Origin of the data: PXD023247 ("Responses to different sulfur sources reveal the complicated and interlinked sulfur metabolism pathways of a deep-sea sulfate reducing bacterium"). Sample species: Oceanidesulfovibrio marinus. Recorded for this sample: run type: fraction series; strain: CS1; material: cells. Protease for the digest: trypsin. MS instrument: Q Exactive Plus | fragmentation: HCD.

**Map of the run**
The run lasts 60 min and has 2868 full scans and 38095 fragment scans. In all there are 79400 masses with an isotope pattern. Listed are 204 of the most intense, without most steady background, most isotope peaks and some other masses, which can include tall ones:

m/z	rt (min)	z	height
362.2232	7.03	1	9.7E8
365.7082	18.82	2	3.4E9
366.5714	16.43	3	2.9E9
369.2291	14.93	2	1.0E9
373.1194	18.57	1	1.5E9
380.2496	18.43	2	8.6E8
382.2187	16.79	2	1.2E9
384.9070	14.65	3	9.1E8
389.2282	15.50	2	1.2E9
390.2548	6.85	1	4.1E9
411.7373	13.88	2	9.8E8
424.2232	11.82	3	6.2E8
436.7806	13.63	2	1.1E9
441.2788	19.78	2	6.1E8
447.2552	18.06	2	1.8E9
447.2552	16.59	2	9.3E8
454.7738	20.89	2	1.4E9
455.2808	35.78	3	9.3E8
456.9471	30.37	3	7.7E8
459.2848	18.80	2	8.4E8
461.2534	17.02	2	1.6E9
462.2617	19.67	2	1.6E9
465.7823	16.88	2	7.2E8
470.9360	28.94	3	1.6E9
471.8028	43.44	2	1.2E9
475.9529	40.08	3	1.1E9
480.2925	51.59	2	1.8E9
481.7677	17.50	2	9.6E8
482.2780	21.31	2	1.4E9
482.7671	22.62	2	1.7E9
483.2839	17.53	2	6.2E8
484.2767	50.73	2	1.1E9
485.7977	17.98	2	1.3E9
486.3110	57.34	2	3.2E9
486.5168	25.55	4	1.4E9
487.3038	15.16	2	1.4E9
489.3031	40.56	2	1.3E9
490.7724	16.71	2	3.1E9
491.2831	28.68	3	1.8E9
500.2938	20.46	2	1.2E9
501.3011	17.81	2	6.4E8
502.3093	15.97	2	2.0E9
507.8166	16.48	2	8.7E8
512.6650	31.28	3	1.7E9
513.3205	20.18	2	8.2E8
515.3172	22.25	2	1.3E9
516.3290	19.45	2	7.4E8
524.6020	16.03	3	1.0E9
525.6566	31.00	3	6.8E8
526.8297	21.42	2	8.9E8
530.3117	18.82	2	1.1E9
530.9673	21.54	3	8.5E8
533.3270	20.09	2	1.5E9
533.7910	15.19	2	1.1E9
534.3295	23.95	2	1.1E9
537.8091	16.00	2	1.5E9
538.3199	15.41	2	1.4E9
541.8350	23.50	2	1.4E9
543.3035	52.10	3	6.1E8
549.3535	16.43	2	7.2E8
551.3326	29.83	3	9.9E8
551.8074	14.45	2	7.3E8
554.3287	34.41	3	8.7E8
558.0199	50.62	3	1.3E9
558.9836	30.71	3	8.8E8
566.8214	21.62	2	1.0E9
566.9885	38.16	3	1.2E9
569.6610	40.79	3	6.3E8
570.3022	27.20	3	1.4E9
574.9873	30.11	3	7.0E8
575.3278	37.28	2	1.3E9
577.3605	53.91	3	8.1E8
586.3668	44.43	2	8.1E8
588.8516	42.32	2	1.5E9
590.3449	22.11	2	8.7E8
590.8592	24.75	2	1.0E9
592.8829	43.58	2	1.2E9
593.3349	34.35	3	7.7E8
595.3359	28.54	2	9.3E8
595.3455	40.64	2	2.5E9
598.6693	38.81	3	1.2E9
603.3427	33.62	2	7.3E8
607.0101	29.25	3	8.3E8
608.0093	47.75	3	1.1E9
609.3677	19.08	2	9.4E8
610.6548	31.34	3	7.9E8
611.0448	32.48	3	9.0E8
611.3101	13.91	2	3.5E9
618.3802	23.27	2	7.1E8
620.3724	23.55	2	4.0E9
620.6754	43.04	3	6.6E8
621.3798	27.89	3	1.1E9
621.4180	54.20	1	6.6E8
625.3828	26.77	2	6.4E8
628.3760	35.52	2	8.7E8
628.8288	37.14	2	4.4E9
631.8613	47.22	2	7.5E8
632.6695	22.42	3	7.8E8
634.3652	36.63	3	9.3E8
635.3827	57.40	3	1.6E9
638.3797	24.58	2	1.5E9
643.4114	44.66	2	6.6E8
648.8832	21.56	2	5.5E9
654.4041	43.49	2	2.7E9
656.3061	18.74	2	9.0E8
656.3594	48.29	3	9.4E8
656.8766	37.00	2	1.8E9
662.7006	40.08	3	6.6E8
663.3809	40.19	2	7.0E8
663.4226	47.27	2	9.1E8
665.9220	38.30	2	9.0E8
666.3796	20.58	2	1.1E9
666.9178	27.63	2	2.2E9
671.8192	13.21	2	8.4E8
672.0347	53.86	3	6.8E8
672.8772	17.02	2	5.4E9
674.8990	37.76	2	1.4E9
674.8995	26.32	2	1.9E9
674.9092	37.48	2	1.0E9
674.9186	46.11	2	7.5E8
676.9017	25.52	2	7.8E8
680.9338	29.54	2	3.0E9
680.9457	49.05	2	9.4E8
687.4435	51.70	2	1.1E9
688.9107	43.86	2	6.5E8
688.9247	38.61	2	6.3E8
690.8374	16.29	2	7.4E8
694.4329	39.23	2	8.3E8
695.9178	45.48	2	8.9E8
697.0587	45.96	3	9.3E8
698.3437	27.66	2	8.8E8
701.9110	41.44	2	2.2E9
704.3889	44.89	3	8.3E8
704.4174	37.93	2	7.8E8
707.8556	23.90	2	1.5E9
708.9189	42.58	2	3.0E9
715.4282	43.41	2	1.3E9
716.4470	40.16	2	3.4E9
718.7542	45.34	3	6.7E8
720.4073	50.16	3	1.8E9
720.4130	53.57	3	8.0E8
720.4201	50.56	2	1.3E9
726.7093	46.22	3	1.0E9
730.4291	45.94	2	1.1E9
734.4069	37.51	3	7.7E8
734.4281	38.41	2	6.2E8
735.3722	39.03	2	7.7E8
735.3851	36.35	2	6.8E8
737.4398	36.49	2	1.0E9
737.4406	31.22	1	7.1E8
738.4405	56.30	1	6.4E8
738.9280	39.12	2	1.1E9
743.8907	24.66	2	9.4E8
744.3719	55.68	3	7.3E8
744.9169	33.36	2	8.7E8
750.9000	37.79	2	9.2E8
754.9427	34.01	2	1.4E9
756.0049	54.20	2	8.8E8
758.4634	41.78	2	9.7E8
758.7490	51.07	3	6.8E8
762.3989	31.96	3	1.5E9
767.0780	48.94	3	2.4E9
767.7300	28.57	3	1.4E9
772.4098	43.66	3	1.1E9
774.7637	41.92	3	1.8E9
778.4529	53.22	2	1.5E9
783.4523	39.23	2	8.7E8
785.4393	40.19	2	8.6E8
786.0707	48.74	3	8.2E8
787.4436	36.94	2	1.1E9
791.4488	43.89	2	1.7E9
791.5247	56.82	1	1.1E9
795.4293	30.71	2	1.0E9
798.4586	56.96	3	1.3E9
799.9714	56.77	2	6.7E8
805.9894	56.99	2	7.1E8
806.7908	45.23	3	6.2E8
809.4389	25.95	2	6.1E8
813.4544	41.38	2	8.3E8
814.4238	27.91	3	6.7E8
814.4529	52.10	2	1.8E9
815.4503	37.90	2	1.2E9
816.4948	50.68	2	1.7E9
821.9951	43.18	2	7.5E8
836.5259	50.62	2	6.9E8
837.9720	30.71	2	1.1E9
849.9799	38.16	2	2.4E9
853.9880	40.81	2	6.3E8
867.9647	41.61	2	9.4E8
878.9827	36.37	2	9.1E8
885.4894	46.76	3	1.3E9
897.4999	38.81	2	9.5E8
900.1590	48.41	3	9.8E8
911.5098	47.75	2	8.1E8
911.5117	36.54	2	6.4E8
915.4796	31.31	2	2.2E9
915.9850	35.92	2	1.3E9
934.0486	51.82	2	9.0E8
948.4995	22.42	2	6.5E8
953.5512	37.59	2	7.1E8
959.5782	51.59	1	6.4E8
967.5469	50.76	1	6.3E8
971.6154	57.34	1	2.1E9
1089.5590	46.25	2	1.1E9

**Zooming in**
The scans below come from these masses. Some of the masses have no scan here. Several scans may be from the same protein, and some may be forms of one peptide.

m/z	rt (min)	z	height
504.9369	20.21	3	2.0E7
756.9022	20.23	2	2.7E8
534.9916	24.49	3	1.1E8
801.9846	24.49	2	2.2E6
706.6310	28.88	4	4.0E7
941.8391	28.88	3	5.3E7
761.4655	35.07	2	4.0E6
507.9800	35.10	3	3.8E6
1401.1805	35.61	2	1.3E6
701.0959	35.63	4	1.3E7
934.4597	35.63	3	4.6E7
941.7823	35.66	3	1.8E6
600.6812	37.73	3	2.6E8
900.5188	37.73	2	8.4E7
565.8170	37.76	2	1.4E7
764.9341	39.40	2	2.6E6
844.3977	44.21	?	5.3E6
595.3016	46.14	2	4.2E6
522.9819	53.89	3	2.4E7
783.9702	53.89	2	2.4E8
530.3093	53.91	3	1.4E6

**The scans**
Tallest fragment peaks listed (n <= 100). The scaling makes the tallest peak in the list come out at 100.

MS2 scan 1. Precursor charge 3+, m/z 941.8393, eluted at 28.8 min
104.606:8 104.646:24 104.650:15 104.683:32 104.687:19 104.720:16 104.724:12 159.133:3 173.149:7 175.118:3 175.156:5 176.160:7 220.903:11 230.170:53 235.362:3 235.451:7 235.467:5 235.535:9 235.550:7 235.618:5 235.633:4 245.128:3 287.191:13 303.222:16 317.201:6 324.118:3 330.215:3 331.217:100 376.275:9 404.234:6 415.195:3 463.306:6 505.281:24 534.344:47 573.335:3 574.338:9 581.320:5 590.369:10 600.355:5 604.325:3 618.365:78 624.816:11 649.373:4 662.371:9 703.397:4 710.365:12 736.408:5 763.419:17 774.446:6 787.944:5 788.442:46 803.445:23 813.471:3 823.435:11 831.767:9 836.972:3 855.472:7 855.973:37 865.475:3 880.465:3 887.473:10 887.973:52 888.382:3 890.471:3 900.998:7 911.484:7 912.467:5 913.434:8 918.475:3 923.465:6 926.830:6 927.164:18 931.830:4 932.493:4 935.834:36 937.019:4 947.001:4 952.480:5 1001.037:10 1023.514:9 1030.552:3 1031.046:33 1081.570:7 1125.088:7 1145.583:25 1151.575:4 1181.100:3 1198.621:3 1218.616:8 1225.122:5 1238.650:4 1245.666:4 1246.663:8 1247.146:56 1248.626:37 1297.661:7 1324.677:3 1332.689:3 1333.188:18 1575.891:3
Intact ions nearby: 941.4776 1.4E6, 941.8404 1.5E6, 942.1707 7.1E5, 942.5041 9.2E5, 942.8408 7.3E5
Best match: [TMT6plex]-TPFSTPAASEK[TMT6plex]PGAAESSDASK[TMT6plex]
Confidence: near certain
Runners-up: nothing close
From: Uncharacterized protein (E8L03_00325, A0ABX6NA38)
Annotated peaks: 376.28 (y1 +K[TMT6plex]), 463.31 (y2 +S), 534.34 (y3 +A), 649.37 (y4 +D), 736.41 (y5 +S), 823.44 (y6 +S), 952.48 (y7 +E), 1023.51 (y8 +A), 1151.58 (y10 +GA), 1248.63 (y11 +P), 624.82 (y11^2), 803.45 (y12^2 +K[TMT6plex]), 911.48 (y14^2 +SE), 947.00 (y15^2 +A), 1031.05 (y17^2 +PA), 1081.57 (y18^2 +T), 1125.09 (y19^2 +S), 1198.62 (y20^2 +F), 1247.15 (y21^2 +P), 831.77 (y21^3), 331.22 (b1 +[TMT6plex]-T), 662.37 (b4 +PFS), 763.42 (b5 +T), 1218.62 (b10), 1575.89 (b11 +K[TMT6plex]), 788.44 (b11^2), 836.97 (b12^2 +P), 865.48 (b13^2 +G), 901.00 (b14^2 +A), 1001.04 (b16^2 +AE), 1145.58 (b19^2 +SSD), 1181.10 (b20^2 +A), 303.22 (a1), 935.83 (parent-H2O^3), 245.13 (int. PF), 574.34 (int. SEK[TMT6plex]), 813.47 (int. PAASEK[TMT6plex]), 230.17 (cleaved tag)

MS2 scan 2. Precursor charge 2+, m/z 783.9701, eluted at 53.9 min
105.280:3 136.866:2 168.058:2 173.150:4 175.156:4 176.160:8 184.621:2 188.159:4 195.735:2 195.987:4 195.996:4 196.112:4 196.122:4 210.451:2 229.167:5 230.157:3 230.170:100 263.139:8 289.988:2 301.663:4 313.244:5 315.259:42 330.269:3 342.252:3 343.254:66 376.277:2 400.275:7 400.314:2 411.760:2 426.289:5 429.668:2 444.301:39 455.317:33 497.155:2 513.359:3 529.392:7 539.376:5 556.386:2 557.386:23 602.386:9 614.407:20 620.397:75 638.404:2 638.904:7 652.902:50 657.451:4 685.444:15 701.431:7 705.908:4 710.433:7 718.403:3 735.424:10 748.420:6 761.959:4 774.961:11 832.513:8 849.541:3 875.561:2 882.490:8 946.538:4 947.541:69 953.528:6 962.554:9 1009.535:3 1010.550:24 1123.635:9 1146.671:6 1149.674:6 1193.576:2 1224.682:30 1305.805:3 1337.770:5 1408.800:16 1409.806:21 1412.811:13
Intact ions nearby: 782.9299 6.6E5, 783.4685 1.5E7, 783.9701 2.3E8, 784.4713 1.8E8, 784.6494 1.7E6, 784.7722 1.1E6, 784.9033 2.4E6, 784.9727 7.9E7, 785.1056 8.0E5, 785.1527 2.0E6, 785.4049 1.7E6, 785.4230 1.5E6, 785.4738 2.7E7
Best match: [TMT6plex]-ITLGAFDK[TMT6plex]PF
Confidence: near certain
Runners-up: nothing close
From: Uncharacterized protein (E8L03_00325, A0ABX6NA38)
Annotated peaks: 263.14 (y2 +PF), 620.40 (y3 +K[TMT6plex]), 735.42 (y4 +D), 882.49 (y5 +F), 953.53 (y6 +A), 1010.55 (y7 +G), 1123.64 (y8 +L), 1224.68 (y9 +T), 343.25 (b1 +[TMT6plex]-I), 444.30 (b2 +T), 557.39 (b3 +L), 614.41 (b4 +G), 685.44 (b5 +A), 832.51 (b6 +F), 947.54 (b7 +D), 652.90 (b8^2 +K[TMT6plex]), 701.43 (b9^2 +P), 602.39 (y3-H2O), 718.40 (y4-NH3), 426.29 (b2-H2O), 539.38 (b3-H2O), 315.26 (a1), 529.39 (a3), 657.45 (a5), 774.96 (parent-H2O^2), 455.32 (int. K[TMT6plex]P), 230.17 (cleaved tag)

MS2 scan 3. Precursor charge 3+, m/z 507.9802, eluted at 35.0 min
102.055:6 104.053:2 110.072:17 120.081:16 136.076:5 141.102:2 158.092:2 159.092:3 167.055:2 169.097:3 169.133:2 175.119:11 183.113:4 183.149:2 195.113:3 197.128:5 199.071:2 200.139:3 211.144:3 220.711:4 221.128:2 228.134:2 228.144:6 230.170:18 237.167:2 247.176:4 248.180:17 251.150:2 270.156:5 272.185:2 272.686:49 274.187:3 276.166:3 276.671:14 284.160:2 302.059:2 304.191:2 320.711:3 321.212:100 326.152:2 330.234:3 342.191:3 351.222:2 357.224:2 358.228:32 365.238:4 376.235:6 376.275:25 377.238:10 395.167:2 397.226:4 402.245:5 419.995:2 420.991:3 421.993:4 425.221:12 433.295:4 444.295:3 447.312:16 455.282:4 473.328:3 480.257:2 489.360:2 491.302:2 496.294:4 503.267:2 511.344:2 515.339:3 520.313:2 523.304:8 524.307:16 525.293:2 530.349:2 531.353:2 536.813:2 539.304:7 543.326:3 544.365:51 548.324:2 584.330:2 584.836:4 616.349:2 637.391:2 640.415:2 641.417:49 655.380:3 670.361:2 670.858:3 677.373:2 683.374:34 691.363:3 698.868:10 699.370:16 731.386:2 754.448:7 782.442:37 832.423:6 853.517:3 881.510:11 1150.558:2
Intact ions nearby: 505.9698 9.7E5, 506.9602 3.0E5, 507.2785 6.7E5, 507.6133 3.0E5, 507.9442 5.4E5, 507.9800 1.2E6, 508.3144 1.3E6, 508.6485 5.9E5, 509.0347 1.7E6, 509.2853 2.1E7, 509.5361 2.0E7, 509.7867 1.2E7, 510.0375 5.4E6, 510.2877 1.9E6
Best match: [TMT6plex]-QPPMVVPPAK[TMT6plex]
Confidence: near certain
Runners-up: nothing close
From: Uncharacterized protein (E8L03_00325, A0ABX6NA38)
Annotated peaks: 376.28 (y1 +K[TMT6plex]), 447.31 (y2 +A), 544.37 (y3 +P), 272.69 (y3^2), 641.42 (y4 +P), 321.21 (y4^2), 358.23 (b1 +[TMT6plex]-Q), 455.28 (b2 +P), 683.37 (b4 +PM), 782.44 (b5 +V), 881.51 (b6 +V), 330.23 (a1), 655.38 (a4), 754.45 (a5), 853.52 (a6), 141.10 (int. PA-CO), 169.10 (int. PA), 169.13 (int. VP-CO), 195.11 (int. PP), 197.13 (int. VP), 326.15 (int. PPM), 425.22 (int. PPMV), 104.05 (immonium M), 230.17 (cleaved tag)

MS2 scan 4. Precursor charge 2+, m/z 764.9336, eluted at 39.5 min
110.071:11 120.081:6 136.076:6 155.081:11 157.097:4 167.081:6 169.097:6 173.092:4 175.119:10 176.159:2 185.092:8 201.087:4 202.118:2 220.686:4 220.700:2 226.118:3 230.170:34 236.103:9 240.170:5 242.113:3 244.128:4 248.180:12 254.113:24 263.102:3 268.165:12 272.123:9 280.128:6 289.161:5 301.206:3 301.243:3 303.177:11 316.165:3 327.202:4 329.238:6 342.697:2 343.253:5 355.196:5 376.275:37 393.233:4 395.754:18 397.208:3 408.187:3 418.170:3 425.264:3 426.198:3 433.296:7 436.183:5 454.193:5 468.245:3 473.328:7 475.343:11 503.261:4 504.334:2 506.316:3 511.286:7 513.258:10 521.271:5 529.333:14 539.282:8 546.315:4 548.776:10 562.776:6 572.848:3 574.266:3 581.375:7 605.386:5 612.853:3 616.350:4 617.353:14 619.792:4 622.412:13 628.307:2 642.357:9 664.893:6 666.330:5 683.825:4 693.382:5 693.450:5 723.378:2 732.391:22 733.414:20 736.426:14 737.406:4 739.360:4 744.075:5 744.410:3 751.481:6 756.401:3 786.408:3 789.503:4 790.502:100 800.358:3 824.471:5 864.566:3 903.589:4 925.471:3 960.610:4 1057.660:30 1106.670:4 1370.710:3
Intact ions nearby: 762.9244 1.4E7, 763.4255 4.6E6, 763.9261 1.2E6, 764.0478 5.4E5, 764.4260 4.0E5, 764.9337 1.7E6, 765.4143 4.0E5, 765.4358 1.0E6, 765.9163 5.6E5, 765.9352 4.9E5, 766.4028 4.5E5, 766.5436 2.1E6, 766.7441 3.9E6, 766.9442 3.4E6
Best match: EAPSSPGLPAFVK[TMT6plex]
Confidence: near certain
Runners-up: nothing close
From: Uncharacterized protein (E8L03_00325, A0ABX6NA38)
Annotated peaks: 376.28 (y1 +K[TMT6plex]), 475.34 (y2 +V), 622.41 (y3 +F), 693.45 (y4 +A), 790.50 (y5 +P), 903.59 (y6 +L), 960.61 (y7 +G), 1057.66 (y8 +P), 529.33 (y8^2), 572.85 (y9^2 +S), 664.89 (y11^2 +PS), 201.09 (b2 +EA), 739.36 (b8), 605.39 (y3-NH3), 280.13 (b3-H2O), 454.19 (b5-H2O), 173.09 (a2), 242.11 (int. SPG), 254.11 (int. PSS-H2O), 268.17 (int. PGL), 272.12 (int. PSS), 316.17 (int. PAF), 355.20 (int. SPGL), 426.20 (int. PSSPG), 539.28 (int. PSSPGL), 120.08 (immonium F), 230.17 (cleaved tag)

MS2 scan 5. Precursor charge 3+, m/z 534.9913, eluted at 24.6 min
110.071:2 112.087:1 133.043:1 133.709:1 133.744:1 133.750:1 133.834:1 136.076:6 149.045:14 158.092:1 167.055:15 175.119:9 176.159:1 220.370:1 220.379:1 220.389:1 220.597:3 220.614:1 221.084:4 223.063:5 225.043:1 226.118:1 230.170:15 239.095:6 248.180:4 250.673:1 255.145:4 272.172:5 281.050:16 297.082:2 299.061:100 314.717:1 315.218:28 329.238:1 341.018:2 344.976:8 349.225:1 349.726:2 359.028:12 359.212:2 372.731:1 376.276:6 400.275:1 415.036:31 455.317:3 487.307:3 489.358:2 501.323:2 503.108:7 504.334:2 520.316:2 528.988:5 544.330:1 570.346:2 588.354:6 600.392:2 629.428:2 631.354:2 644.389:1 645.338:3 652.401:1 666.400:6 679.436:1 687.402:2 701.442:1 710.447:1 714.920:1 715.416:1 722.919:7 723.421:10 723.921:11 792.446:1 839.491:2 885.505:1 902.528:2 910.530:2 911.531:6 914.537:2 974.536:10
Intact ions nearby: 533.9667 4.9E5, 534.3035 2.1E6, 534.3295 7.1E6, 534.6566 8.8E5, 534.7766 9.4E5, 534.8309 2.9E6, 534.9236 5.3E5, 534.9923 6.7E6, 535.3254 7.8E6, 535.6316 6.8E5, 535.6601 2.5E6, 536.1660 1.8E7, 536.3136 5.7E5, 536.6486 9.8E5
Best match: [TMT6plex]-SGLTISADK[TMT6plex]PR
Confidence: near certain
Runners-up: nothing close
From: Uncharacterized protein (E8L03_00325, A0ABX6NA38)
Annotated peaks: 175.12 (y1 +R), 272.17 (y2 +P), 629.43 (y3 +K[TMT6plex]), 315.22 (y3^2), 372.73 (y4^2 +D), 902.53 (y6 +SA), 487.31 (b3 +[TMT6plex]-SGL), 588.35 (b4 +T), 701.44 (b5 +I), 974.54 (b8 +SAD), 666.40 (b9^2 +K[TMT6plex]), 714.92 (b10^2 +P), 158.09 (y1-NH3), 255.15 (y2-NH3), 885.51 (y6-NH3), 570.35 (b4-H2O), 528.99 (parent-H2O^3), 112.09 (immonium R-NH3), 230.17 (cleaved tag), 715.42 (b10^2 13C)

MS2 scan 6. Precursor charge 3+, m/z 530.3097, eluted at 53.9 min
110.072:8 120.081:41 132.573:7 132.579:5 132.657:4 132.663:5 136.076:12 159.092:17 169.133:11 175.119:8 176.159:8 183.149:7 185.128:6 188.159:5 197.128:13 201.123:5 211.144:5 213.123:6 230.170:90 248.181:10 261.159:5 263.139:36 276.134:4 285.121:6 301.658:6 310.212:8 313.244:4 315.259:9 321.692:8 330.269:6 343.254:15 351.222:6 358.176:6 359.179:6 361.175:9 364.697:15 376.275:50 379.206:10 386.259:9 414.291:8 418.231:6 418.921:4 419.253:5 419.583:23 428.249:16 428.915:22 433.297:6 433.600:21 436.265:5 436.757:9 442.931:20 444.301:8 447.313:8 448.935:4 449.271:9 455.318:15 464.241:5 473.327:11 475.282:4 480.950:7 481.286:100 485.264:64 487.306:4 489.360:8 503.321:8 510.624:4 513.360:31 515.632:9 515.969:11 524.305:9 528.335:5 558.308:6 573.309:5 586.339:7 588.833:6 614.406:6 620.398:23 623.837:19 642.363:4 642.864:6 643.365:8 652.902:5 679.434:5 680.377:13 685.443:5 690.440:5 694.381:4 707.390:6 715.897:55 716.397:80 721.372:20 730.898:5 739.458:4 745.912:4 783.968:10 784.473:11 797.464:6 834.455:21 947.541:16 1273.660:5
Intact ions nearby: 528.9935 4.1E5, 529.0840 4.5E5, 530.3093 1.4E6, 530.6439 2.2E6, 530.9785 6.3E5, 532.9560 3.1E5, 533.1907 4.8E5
Best match: unassigned

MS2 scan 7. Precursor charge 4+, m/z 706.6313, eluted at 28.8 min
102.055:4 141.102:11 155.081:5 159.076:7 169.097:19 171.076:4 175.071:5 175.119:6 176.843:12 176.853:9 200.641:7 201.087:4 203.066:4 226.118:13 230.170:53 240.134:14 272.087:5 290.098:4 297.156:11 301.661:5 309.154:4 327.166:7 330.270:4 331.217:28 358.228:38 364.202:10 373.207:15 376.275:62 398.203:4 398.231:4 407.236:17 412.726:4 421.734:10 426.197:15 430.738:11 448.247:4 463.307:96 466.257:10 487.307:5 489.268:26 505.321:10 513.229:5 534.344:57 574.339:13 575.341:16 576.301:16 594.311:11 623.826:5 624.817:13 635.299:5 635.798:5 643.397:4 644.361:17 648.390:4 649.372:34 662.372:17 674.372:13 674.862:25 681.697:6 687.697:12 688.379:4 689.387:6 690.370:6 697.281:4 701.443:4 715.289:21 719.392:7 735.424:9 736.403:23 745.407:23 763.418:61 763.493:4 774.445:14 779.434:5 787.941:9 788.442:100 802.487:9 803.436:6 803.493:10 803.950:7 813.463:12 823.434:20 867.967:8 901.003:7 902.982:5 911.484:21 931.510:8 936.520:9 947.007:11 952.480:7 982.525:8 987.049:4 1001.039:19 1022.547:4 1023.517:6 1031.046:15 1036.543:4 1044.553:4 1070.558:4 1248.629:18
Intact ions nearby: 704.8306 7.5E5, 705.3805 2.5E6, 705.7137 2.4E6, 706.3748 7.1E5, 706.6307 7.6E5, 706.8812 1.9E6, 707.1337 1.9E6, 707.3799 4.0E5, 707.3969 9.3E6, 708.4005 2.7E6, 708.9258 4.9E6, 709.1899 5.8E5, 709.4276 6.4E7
Same neutral mass as scan 1, in a different charge state and at about the same time. The peaks in common include that scan's y7, y8, y11, y11^2, y12^2, y14^2, y15^2 and y17^2.
Best match: [TMT6plex]-TPFSTPAASEK[TMT6plex]PGAAESSDASK[TMT6plex]
Confidence: near certain
Runners-up: nothing close
From: Uncharacterized protein (E8L03_00325, A0ABX6NA38)
Annotated peaks: 376.28 (y1 +K[TMT6plex]), 463.31 (y2 +S), 534.34 (y3 +A), 649.37 (y4 +D), 736.40 (y5 +S), 823.43 (y6 +S), 952.48 (y7 +E), 1023.52 (y8 +A), 1248.63 (y11 +PGA), 624.82 (y11^2), 803.44 (y12^2 +K[TMT6plex]), 867.97 (y13^2 +E), 911.48 (y14^2 +S), 947.01 (y15^2 +A), 982.53 (y16^2 +A), 1031.05 (y17^2 +P), 687.70 (y17^3), 331.22 (b1 +[TMT6plex]-T), 575.34 (b3 +PF), 662.37 (b4 +S), 763.42 (b5 +T), 931.51 (b7 +PA), 788.44 (b11^2), 901.00 (b14^2 +PGA), 936.52 (b15^2 +A), 1001.04 (b16^2 +E), 1044.55 (b17^2 +S), 644.36 (b4-H2O), 745.41 (b5-H2O), 779.43 (b11-H2O^2), 735.42 (a5), 141.10 (int. PA-CO), 155.08 (int. PG), 159.08 (int. AS), 169.10 (int. PA), 175.07 (int. SS), 201.09 (int. AE), 203.07 (int. SD), 226.12 (int. PGA), 240.13 (int. PAA), 272.09 (int. SSD-H2O), 290.10 (int. SSD), 297.16 (int. PGAA), 327.17 (int. PAAS), 426.20 (int. PGAAE), 487.31 (int. EK[TMT6plex]), 513.23 (int. PGAAES), 574.34 (int. SEK[TMT6plex]), 813.46 (int. PAASEK[TMT6plex]), 102.06 (immonium E), 230.17 (cleaved tag)

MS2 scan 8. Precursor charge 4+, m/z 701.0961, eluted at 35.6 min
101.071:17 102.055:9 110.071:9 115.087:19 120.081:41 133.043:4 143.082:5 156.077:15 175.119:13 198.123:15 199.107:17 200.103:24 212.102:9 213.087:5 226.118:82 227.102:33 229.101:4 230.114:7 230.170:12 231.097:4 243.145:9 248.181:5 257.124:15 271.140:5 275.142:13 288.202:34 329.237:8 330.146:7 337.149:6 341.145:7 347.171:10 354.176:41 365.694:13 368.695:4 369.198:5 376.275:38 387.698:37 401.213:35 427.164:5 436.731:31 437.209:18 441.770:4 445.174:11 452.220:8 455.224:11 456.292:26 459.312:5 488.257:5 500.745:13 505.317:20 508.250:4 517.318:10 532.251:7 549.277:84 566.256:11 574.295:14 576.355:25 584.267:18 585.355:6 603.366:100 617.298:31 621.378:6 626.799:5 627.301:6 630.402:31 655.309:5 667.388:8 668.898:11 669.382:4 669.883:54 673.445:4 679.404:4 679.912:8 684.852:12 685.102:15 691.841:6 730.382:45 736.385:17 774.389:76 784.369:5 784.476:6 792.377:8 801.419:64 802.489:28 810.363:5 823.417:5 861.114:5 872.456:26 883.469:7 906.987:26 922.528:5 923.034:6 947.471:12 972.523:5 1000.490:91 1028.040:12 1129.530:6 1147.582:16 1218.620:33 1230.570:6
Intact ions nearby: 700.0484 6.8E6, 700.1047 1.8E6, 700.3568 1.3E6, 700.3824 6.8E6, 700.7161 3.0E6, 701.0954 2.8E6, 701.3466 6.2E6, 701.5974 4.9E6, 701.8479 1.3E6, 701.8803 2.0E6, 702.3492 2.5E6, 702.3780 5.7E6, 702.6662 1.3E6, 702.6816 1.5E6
Best match: [TMT6plex]-EEELAAQFAPQQTEPEPQPGGYR
Confidence: near certain
Runners-up: nothing close
From: Uncharacterized protein (E8L03_00325, A0ABX6NA38)
Annotated peaks: 175.12 (y1 +R), 549.28 (y5), 275.14 (y5^2), 774.39 (y7 +PQ), 387.70 (y7^2), 1000.49 (y9 +PE), 500.75 (y9^2), 1129.53 (y10 +E), 1230.57 (y11 +T), 792.38 (y14^2 +PQQ), 488.26 (b2 +[TMT6plex]-EE), 617.30 (b3 +E), 730.38 (b4 +L), 801.42 (b5 +A), 872.46 (b6 +A), 1147.58 (b8 +QF), 1218.62 (b9 +A), 532.25 (y5-NH3), 212.10 (int. PGG), 271.14 (int. AAQ), 347.17 (int. AQF), 354.18 (int. PQQ), 455.22 (int. PQQT), 584.27 (int. PQQTE), 101.07 (immonium Q), 102.06 (immonium E), 120.08 (immonium F), 230.17 (cleaved tag)

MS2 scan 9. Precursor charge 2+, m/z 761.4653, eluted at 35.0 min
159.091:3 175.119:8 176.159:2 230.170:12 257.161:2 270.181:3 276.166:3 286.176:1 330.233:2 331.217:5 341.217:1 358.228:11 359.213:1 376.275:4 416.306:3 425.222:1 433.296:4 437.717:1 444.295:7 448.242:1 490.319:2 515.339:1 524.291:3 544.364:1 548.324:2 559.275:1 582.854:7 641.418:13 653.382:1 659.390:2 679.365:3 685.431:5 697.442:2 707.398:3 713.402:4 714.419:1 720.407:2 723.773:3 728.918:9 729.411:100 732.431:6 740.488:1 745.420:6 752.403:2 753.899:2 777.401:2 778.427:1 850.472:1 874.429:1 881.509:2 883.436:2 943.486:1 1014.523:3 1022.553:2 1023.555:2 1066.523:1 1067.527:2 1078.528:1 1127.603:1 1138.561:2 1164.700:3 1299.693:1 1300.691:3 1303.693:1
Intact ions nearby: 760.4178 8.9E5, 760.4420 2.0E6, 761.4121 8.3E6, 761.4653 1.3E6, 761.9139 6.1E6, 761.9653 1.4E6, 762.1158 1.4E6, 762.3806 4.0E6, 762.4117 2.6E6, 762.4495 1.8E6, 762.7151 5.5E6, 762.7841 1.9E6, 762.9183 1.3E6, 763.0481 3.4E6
Same neutral mass as scan 3, at another charge and at about the same time. Recurring here: scan 3's b1, b6, y1, y3 and y4.
Best match: [TMT6plex]-QPPMVVPPAK[TMT6plex]
Confidence: near certain
Runners-up: nothing close
From: Uncharacterized protein (E8L03_00325, A0ABX6NA38)
Annotated peaks: 376.28 (y1 +K[TMT6plex]), 544.36 (y3 +PA), 641.42 (y4 +P), 740.49 (y5 +V), 1164.70 (y9), 582.85 (y9^2), 358.23 (b1 +[TMT6plex]-Q), 881.51 (b6), 330.23 (a1), 230.17 (cleaved tag)

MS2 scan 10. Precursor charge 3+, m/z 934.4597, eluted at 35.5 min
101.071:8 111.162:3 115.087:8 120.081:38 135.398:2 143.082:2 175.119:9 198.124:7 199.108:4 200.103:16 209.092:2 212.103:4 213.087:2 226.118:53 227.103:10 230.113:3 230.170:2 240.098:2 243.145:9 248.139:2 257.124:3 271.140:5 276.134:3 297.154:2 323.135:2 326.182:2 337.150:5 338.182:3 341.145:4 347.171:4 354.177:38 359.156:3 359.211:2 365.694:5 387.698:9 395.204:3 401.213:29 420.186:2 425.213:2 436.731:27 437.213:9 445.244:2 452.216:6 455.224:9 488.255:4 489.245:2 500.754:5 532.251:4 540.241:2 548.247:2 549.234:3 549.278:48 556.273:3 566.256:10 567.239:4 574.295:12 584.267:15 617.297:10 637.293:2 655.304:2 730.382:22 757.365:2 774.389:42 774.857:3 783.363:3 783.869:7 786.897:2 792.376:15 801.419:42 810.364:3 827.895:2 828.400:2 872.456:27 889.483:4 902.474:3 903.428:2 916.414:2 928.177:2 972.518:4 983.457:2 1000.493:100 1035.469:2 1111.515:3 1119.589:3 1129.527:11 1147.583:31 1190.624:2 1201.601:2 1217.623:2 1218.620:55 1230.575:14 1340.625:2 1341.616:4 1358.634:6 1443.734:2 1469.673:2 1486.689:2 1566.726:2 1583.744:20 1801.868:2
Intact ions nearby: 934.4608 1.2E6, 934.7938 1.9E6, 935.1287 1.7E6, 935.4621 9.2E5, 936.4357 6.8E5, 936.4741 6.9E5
The same neutral mass as scan 8, in a different charge state and at about the same time. Shared peaks include scan 8's y1, y5, y7, y7^2, y9, y10, y11 and y14^2.
Best match: [TMT6plex]-EEELAAQFAPQQTEPEPQPGGYR
Confidence: near certain
Runners-up: nothing close
From: Uncharacterized protein (E8L03_00325, A0ABX6NA38)
Annotated peaks: 175.12 (y1 +R), 338.18 (y2 +Y), 395.20 (y3 +G), 549.28 (y5 +PG), 774.39 (y7 +PQ), 387.70 (y7^2), 903.43 (y8 +E), 1000.49 (y9 +P), 1129.53 (y10 +E), 1230.58 (y11 +T), 1358.63 (y12 +Q), 1486.69 (y13 +Q), 1583.74 (y14 +P), 792.38 (y14^2), 827.90 (y15^2 +A), 359.21 (b1 +[TMT6plex]-E), 488.26 (b2 +E), 617.30 (b3 +E), 730.38 (b4 +L), 801.42 (b5 +A), 872.46 (b6 +A), 1147.58 (b8 +QF), 1218.62 (b9 +A), 1443.73 (b11 +PQ), 1801.87 (b14 +QTE), 532.25 (y5-NH3), 757.37 (y7-NH3), 983.46 (y9-NH3), 1111.52 (y10-H2O), 1340.63 (y12-H2O), 1341.62 (y12-NH3), 1469.67 (y13-NH3), 1566.73 (y14-NH3), 783.36 (y14-H2O^2), 783.87 (y14-NH3^2), 1201.60 (b9-NH3), 1119.59 (a8), 1190.62 (a9), 115.09 (int. AA-CO), 143.08 (int. AA), 198.12 (int. PQ-CO), 199.11 (int. EP-CO), 200.10 (int. AQ), 209.09 (int. EP-H2O), 212.10 (int. PGG), 226.12 (int. PQ), 227.10 (int. EP), 230.11 (int. QT), 248.14 (int. QF-CO), 257.12 (int. QQ), 271.14 (int. AAQ), 276.13 (int. QF), 297.15 (int. APQ), 341.15 (int. QTE-H2O), 347.17 (int. AQF), 354.18 (int. PQQ), 359.16 (int. QTE), 425.21 (int. APQQ), 437.21 (int. PQPGG), 452.22 (int. PEPQ), 455.22 (int. PQQT), 584.27 (int. PQQTE), 101.07 (immonium Q), 120.08 (immonium F), 230.17 (cleaved tag), 828.40 (y15^2 13C)

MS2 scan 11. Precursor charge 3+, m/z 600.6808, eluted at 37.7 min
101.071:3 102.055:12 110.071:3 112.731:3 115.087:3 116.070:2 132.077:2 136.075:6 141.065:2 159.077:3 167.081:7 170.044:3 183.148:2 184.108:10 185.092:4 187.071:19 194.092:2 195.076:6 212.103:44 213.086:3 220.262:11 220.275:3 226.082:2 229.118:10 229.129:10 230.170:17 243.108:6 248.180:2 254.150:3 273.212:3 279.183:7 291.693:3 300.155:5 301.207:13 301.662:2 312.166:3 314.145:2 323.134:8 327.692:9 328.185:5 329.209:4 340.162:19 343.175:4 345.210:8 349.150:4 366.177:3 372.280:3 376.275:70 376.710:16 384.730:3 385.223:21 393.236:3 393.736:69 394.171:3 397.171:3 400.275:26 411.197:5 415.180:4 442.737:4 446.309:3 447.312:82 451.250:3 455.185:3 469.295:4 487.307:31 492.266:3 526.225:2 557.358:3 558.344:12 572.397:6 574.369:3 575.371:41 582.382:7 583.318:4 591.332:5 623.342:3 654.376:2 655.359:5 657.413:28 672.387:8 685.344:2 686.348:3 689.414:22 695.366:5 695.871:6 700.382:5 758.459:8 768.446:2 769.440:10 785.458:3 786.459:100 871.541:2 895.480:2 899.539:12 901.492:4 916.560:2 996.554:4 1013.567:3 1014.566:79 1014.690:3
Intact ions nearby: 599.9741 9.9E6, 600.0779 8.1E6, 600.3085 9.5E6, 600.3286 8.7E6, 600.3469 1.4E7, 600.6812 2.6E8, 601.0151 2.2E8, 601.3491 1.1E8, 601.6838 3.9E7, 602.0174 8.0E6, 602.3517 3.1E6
Best match: [TMT6plex]-AVSLGELDPNQAK[TMT6plex]
Confidence: near certain
Runners-up: nothing close
From: Uncharacterized protein (E8L03_00325, A0ABX6NA38)
Annotated peaks: 376.28 (y1 +K[TMT6plex]), 447.31 (y2 +A), 575.37 (y3 +Q), 689.41 (y4 +N), 345.21 (y4^2), 393.74 (y5^2 +P), 901.49 (y6 +D), 451.25 (y6^2), 301.21 (b1 +[TMT6plex]-A), 400.28 (b2 +V), 487.31 (b3 +S), 657.41 (b5 +LG), 786.46 (b6 +E), 899.54 (b7 +L), 1014.57 (b8 +D), 557.36 (y3-H2O), 558.34 (y3-NH3), 672.39 (y4-NH3), 769.44 (y5-NH3), 385.22 (y5-NH3^2), 442.74 (y6-NH3^2), 469.30 (b3-H2O), 582.38 (b4-H2O), 768.45 (b6-H2O), 996.55 (b8-H2O), 273.21 (a1), 372.28 (a2), 758.46 (a6), 871.54 (a7), 159.08 (int. GE-CO), 184.11 (int. PN-CO), 185.09 (int. DP-CO), 187.07 (int. GE), 212.10 (int. PN), 213.09 (int. DP), 229.12 (int. LD), 243.11 (int. NQ), 300.16 (int. LGE), 314.15 (int. NQA), 340.16 (int. PNQ), 411.20 (int. PNQA), 415.18 (int. GELD), 455.19 (int. DPNQ), 101.07 (immonium Q), 102.06 (immonium E), 230.17 (cleaved tag)

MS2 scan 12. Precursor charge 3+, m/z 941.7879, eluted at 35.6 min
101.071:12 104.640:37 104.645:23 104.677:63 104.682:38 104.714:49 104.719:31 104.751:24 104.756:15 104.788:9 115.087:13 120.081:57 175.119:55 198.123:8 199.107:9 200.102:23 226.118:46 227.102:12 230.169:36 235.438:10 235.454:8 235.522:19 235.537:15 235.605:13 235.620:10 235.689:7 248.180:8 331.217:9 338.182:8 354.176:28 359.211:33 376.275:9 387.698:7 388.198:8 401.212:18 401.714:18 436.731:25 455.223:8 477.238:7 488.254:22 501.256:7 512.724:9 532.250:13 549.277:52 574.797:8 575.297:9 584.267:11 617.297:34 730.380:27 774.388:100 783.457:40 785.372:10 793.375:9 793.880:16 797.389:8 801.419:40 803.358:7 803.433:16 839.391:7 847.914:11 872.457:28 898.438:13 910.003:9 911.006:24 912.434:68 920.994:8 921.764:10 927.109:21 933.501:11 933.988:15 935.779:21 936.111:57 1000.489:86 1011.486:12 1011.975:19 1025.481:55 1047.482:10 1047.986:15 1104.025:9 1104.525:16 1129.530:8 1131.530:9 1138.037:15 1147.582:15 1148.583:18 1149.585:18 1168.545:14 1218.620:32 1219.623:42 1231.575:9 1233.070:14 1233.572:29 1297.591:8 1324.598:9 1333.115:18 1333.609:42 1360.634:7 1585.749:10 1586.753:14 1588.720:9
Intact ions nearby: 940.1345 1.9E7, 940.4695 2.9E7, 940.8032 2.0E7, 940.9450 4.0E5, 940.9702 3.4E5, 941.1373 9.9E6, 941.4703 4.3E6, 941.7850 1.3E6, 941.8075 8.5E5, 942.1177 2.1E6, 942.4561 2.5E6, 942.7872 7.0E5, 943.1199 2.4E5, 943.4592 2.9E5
Relative to scan 10, the neutral mass is about 21.98 Da heavier. Shared peaks include scan 10's b8, b9, y1, y2, y5, y7, y7^2 and y9. Moved by the same mass, divided by the ion's charge: scan 10's y14^2 to 803.36.
Best match: [TMT6plex]-EEELAAQFAPQQTEPEPQPGGYR, carrying a sodium ion in place of a proton (+21.982 Da) at an undetermined site
Confidence: very likely
Runners-up: nothing close
From: Uncharacterized protein (E8L03_00325, A0ABX6NA38)
Annotated peaks: 175.12 (y1 +R), 338.18 (y2 +Y), 549.28 (y5 +PGG), 774.39 (y7 +PQ), 387.70 (y7^2), 1000.49 (y9 +PE), 803.36 (y14^2), 1047.48 (y19^2), 1104.03 (y20^2 +L), 1168.55 (y21^2 +E), 1233.07 (y22^2 +E), 359.21 (b1 +[TMT6plex]-E), 488.25 (b2 +E), 617.30 (b3 +E), 730.38 (b4 +L), 801.42 (b5 +A), 872.46 (b6 +A), 1147.58 (b8 +QF), 1218.62 (b9 +A), 532.25 (y5-NH3), 331.22 (a1), 935.78 (parent-H2O^3), 936.11 (parent-NH3^3), 354.18 (int. PQQ), 455.22 (int. PQQT), 101.07 (immonium Q), 120.08 (immonium F), 230.17 (cleaved tag), 1047.99 (y19^2 13C), 1104.53 (y20^2 13C), 1148.58 (b8 13C), 1149.59 (b8 13C2), 1219.62 (b9 13C), 1233.57 (y22^2 13C)

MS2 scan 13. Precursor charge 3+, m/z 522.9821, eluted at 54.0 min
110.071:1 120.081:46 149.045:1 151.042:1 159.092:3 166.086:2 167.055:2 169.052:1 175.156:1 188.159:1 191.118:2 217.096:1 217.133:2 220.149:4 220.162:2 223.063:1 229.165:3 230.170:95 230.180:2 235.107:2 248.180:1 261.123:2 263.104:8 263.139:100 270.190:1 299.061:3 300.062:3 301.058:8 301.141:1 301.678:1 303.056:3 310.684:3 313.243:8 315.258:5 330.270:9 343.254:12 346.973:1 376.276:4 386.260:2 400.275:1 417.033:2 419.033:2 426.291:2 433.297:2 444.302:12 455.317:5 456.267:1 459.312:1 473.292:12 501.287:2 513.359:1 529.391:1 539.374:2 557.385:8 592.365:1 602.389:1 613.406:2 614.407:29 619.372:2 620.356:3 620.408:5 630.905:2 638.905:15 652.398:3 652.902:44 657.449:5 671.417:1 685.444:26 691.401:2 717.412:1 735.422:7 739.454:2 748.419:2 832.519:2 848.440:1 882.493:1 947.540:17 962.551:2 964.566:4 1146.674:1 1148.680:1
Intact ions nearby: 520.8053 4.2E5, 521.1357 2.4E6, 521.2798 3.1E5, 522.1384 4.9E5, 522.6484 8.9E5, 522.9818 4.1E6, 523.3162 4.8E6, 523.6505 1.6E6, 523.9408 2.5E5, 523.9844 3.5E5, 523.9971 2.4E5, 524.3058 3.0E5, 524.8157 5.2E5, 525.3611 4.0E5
Same neutral mass as scan 2, in a different charge state and at about the same time. The peaks in common include scan 2's b4, b5, b6, b7, b8^2, y2, y4 and y5.
Best match: [TMT6plex]-ITLGAFDK[TMT6plex]PF
Confidence: near certain
Runners-up: nothing close
From: Uncharacterized protein (E8L03_00325, A0ABX6NA38)
Annotated peaks: 166.09 (y1 +F), 263.14 (y2 +P), 735.42 (y4 +DK[TMT6plex]), 882.49 (y5 +F), 343.25 (b1 +[TMT6plex]-I), 444.30 (b2 +T), 557.39 (b3 +L), 614.41 (b4 +G), 685.44 (b5 +A), 832.52 (b6 +F), 947.54 (b7 +D), 652.90 (b8^2 +K[TMT6plex]), 602.39 (y3-H2O), 717.41 (y4-H2O), 426.29 (b2-H2O), 539.37 (b3-H2O), 315.26 (a1), 529.39 (a3), 657.45 (a5), 235.11 (int. FD-CO), 263.10 (int. FD), 455.32 (int. K[TMT6plex]P), 473.29 (int. DK[TMT6plex]), 620.36 (int. FDK[TMT6plex]), 691.40 (int. AFDK[TMT6plex]), 120.08 (immonium F), 230.17 (cleaved tag)

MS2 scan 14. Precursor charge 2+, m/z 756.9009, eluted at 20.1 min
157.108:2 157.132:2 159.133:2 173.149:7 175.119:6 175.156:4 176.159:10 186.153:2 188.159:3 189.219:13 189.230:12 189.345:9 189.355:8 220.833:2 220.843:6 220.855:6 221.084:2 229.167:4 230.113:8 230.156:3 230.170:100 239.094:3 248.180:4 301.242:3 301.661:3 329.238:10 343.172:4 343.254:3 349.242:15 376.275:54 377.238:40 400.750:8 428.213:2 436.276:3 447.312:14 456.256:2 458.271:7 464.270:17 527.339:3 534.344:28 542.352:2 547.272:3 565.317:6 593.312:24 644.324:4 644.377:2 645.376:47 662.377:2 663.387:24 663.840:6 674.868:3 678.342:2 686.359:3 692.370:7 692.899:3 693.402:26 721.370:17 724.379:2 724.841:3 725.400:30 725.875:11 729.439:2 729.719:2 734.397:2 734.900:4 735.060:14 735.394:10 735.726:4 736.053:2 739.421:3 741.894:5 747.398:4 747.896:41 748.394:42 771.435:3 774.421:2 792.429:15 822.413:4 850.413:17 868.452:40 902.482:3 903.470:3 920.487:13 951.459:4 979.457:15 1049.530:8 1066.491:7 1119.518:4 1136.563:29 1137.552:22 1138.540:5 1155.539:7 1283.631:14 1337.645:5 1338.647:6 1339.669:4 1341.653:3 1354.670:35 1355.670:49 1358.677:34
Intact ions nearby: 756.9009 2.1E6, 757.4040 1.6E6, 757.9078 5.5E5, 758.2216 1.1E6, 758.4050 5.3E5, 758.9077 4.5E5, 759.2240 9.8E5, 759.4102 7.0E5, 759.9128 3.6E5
Best match: [TMT6plex]-FSEQEESAK[TMT6plex]
Confidence: near certain
Runners-up: nothing close
From: Uncharacterized protein (E8L03_00325, A0ABX6NA38)
Annotated peaks: 376.28 (y1 +K[TMT6plex]), 447.31 (y2 +A), 534.34 (y3 +S), 663.39 (y4 +E), 792.43 (y5 +E), 920.49 (y6 +Q), 1049.53 (y7 +E), 1136.56 (y8 +S), 377.24 (b1 +[TMT6plex]-F), 464.27 (b2 +S), 593.31 (b3 +E), 721.37 (b4 +Q), 850.41 (b5 +E), 979.46 (b6 +E), 1066.49 (b7 +S), 645.38 (y4-H2O), 774.42 (y5-H2O), 902.48 (y6-H2O), 1119.52 (b8-H2O), 349.24 (a1), 436.28 (a2), 565.32 (a3), 822.41 (a5), 951.46 (a6), 747.90 (parent-H2O^2), 230.17 (cleaved tag), 748.39 (parent-H2O^2 13C)

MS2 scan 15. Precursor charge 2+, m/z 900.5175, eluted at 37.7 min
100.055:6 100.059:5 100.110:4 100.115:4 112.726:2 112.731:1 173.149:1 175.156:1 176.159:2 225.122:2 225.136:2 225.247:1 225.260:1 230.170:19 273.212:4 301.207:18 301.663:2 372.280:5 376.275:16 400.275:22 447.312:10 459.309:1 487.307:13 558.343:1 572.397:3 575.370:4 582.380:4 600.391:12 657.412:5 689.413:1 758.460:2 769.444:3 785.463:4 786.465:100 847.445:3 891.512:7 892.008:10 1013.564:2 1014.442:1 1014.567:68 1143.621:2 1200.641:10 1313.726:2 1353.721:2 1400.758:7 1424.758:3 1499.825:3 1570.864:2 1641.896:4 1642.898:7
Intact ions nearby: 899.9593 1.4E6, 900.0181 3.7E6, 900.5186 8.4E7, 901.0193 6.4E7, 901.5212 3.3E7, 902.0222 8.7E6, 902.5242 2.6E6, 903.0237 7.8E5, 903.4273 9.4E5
The same neutral mass as scan 11, in a different charge state and at about the same time. Shared peaks include scan 11's b2, b3, b5, b8, y1, y2, y3 and y4.
Best match: [TMT6plex]-AVSLGELDPNQAK[TMT6plex]
Confidence: very likely
Runners-up: [TMT6plex]-AVSLGLEDPNQAK[TMT6plex] (long shot)
The peaks leave doubt about the order of one residue pair.
From: Uncharacterized protein (E8L03_00325, A0ABX6NA38)
Annotated peaks, taking the likeliest candidate: 376.28 (y1 +K[TMT6plex]), 447.31 (y2 +A), 575.37 (y3 +Q), 689.41 (y4 +N), 1143.62 (y8), 1200.64 (y9 +G), 1313.73 (y10 +L), 1400.76 (y11 +S), 1499.83 (y12 +V), 301.21 (b1 +[TMT6plex]-A), 400.28 (b2 +V), 487.31 (b3 +S), 600.39 (b4 +L), 657.41 (b5 +G), 1014.57 (b8 +ELD), 1353.72 (b11 +PNQ), 1424.76 (b12 +A), 558.34 (y3-NH3), 769.44 (y5-NH3), 582.38 (b4-H2O), 273.21 (a1), 372.28 (a2), 459.31 (a3), 572.40 (a4), 891.51 (parent-H2O^2), 892.01 (parent-NH3^2), 230.17 (cleaved tag)

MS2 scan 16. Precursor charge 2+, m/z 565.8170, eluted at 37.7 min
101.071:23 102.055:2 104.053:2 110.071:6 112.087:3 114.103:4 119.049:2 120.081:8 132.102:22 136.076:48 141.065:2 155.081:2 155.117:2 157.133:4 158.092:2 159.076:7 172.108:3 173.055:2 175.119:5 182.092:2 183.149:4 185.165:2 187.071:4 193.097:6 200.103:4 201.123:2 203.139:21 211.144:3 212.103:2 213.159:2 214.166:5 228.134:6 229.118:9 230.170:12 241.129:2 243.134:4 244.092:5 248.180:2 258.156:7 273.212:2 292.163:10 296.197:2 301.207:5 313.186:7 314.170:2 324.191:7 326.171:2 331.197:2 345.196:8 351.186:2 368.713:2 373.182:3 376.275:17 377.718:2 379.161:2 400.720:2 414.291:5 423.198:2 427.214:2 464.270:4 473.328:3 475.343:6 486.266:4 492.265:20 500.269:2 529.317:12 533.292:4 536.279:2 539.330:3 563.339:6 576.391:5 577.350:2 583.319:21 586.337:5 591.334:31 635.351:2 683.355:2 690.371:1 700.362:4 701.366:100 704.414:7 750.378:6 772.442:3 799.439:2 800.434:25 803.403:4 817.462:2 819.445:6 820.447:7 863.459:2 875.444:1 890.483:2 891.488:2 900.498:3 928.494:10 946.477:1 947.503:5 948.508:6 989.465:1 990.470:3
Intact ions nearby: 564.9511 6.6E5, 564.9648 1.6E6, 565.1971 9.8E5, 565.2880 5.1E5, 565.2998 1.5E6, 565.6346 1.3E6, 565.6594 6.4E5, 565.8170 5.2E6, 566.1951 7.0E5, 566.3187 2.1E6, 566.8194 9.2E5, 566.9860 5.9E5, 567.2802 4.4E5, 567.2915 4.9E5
Best match: [TMT6plex]-ALDGDVQAL
Confidence: near certain
Runners-up: nothing close
From: Uncharacterized protein (E8L03_00325, A0ABX6NA38)
Annotated peaks: 132.10 (y1 +L), 203.14 (y2 +A), 331.20 (y3 +Q), 301.21 (b1 +[TMT6plex]-A), 414.29 (b2 +L), 529.32 (b3 +D), 586.34 (b4 +G), 701.37 (b5 +D), 800.43 (b6 +V), 928.49 (b7 +Q), 313.19 (y3-H2O), 314.17 (y3-NH3), 683.36 (b5-H2O), 273.21 (a1), 772.44 (a6), 900.50 (a7), 101.07 (immonium Q), 230.17 (cleaved tag)

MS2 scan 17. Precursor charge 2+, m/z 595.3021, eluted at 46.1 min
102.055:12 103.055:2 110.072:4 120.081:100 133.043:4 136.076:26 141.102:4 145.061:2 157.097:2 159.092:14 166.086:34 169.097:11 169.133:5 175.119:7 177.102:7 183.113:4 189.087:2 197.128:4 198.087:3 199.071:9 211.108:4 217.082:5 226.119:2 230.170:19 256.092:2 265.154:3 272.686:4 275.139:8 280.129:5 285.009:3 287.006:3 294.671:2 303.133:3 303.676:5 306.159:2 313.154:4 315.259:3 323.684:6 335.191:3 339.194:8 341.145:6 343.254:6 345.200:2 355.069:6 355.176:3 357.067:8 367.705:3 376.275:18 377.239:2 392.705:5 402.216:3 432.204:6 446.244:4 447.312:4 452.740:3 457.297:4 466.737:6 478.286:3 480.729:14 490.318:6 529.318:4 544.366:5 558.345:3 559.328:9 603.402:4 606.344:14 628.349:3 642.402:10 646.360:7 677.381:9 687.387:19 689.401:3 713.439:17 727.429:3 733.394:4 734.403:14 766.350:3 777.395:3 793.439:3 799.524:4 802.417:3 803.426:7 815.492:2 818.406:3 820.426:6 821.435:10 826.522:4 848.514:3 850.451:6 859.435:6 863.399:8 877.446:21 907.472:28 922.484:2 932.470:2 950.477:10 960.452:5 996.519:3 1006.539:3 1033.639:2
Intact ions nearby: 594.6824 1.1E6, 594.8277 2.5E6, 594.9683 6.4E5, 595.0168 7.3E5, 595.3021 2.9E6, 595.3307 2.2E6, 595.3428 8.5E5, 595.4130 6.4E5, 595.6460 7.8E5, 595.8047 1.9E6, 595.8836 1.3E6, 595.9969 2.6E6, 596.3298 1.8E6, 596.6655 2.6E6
Best match: [TMT6plex]-DTLSSSGFF
Confidence: near certain
Runners-up: nothing close
From: Uncharacterized protein (E8L03_00325, A0ABX6NA38)
Annotated peaks: 166.09 (y1 +F), 313.15 (y2 +F), 345.20 (b1 +[TMT6plex]-D), 446.24 (b2 +T), 559.33 (b3 +L), 646.36 (b4 +S), 733.39 (b5 +S), 820.43 (b6 +S), 877.45 (b7 +G), 628.35 (b4-H2O), 802.42 (b6-H2O), 859.44 (b7-H2O), 120.08 (immonium F), 230.17 (cleaved tag)

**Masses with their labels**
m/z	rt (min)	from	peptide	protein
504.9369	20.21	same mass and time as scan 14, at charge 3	[TMT6plex]-FSEQEESAK[TMT6plex]	Uncharacterized protein (A0ABX6NA38)
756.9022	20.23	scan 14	[TMT6plex]-FSEQEESAK[TMT6plex]	Uncharacterized protein (A0ABX6NA38)
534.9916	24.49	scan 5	[TMT6plex]-SGLTISADK[TMT6plex]PR	Uncharacterized protein (A0ABX6NA38)
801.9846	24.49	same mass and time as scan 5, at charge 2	[TMT6plex]-SGLTISADK[TMT6plex]PR	Uncharacterized protein (A0ABX6NA38)
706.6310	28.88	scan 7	[TMT6plex]-TPFSTPAASEK[TMT6plex]PGAAESSDASK[TMT6plex]	Uncharacterized protein (A0ABX6NA38)
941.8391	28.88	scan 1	[TMT6plex]-TPFSTPAASEK[TMT6plex]PGAAESSDASK[TMT6plex]	Uncharacterized protein (A0ABX6NA38)
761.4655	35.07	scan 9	[TMT6plex]-QPPMVVPPAK[TMT6plex]	Uncharacterized protein (A0ABX6NA38)
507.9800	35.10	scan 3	[TMT6plex]-QPPMVVPPAK[TMT6plex]	Uncharacterized protein (A0ABX6NA38)
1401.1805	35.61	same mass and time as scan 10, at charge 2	[TMT6plex]-EEELAAQFAPQQTEPEPQPGGYR	Uncharacterized protein (A0ABX6NA38)
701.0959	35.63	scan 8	[TMT6plex]-EEELAAQFAPQQTEPEPQPGGYR	Uncharacterized protein (A0ABX6NA38)
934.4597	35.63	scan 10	[TMT6plex]-EEELAAQFAPQQTEPEPQPGGYR	Uncharacterized protein (A0ABX6NA38)
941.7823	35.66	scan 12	[TMT6plex]-EEELAAQFAPQQTEPEPQPGGYR + a sodium ion in place of a proton (+21.982 Da) (site open)	Uncharacterized protein (A0ABX6NA38)
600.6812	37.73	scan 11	[TMT6plex]-AVSLGELDPNQAK[TMT6plex]	Uncharacterized protein (A0ABX6NA38)
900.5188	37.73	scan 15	[TMT6plex]-AVSLGELDPNQAK[TMT6plex]	Uncharacterized protein (A0ABX6NA38)
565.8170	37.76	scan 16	[TMT6plex]-ALDGDVQAL	Uncharacterized protein (A0ABX6NA38)
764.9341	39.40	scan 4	EAPSSPGLPAFVK[TMT6plex]	Uncharacterized protein (A0ABX6NA38)
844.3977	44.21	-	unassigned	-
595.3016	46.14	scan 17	[TMT6plex]-DTLSSSGFF	Uncharacterized protein (A0ABX6NA38)
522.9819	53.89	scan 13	[TMT6plex]-ITLGAFDK[TMT6plex]PF	Uncharacterized protein (A0ABX6NA38)
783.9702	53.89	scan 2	[TMT6plex]-ITLGAFDK[TMT6plex]PF	Uncharacterized protein (A0ABX6NA38)
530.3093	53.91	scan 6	unassigned	-

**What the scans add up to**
- Scans 1, 2, 3, 4, 5, 7, 8, 9, 10, 11, 12, 13, 14, 15, 16 and 17: 10 peptides of Uncharacterized protein (E8L03_00325, A0ABX6NA38). These scans cover residues 53-61, 291-303, 314-345, 395-426, 434-444, 505-513, 552-564 and 601-610 of its 610 residues.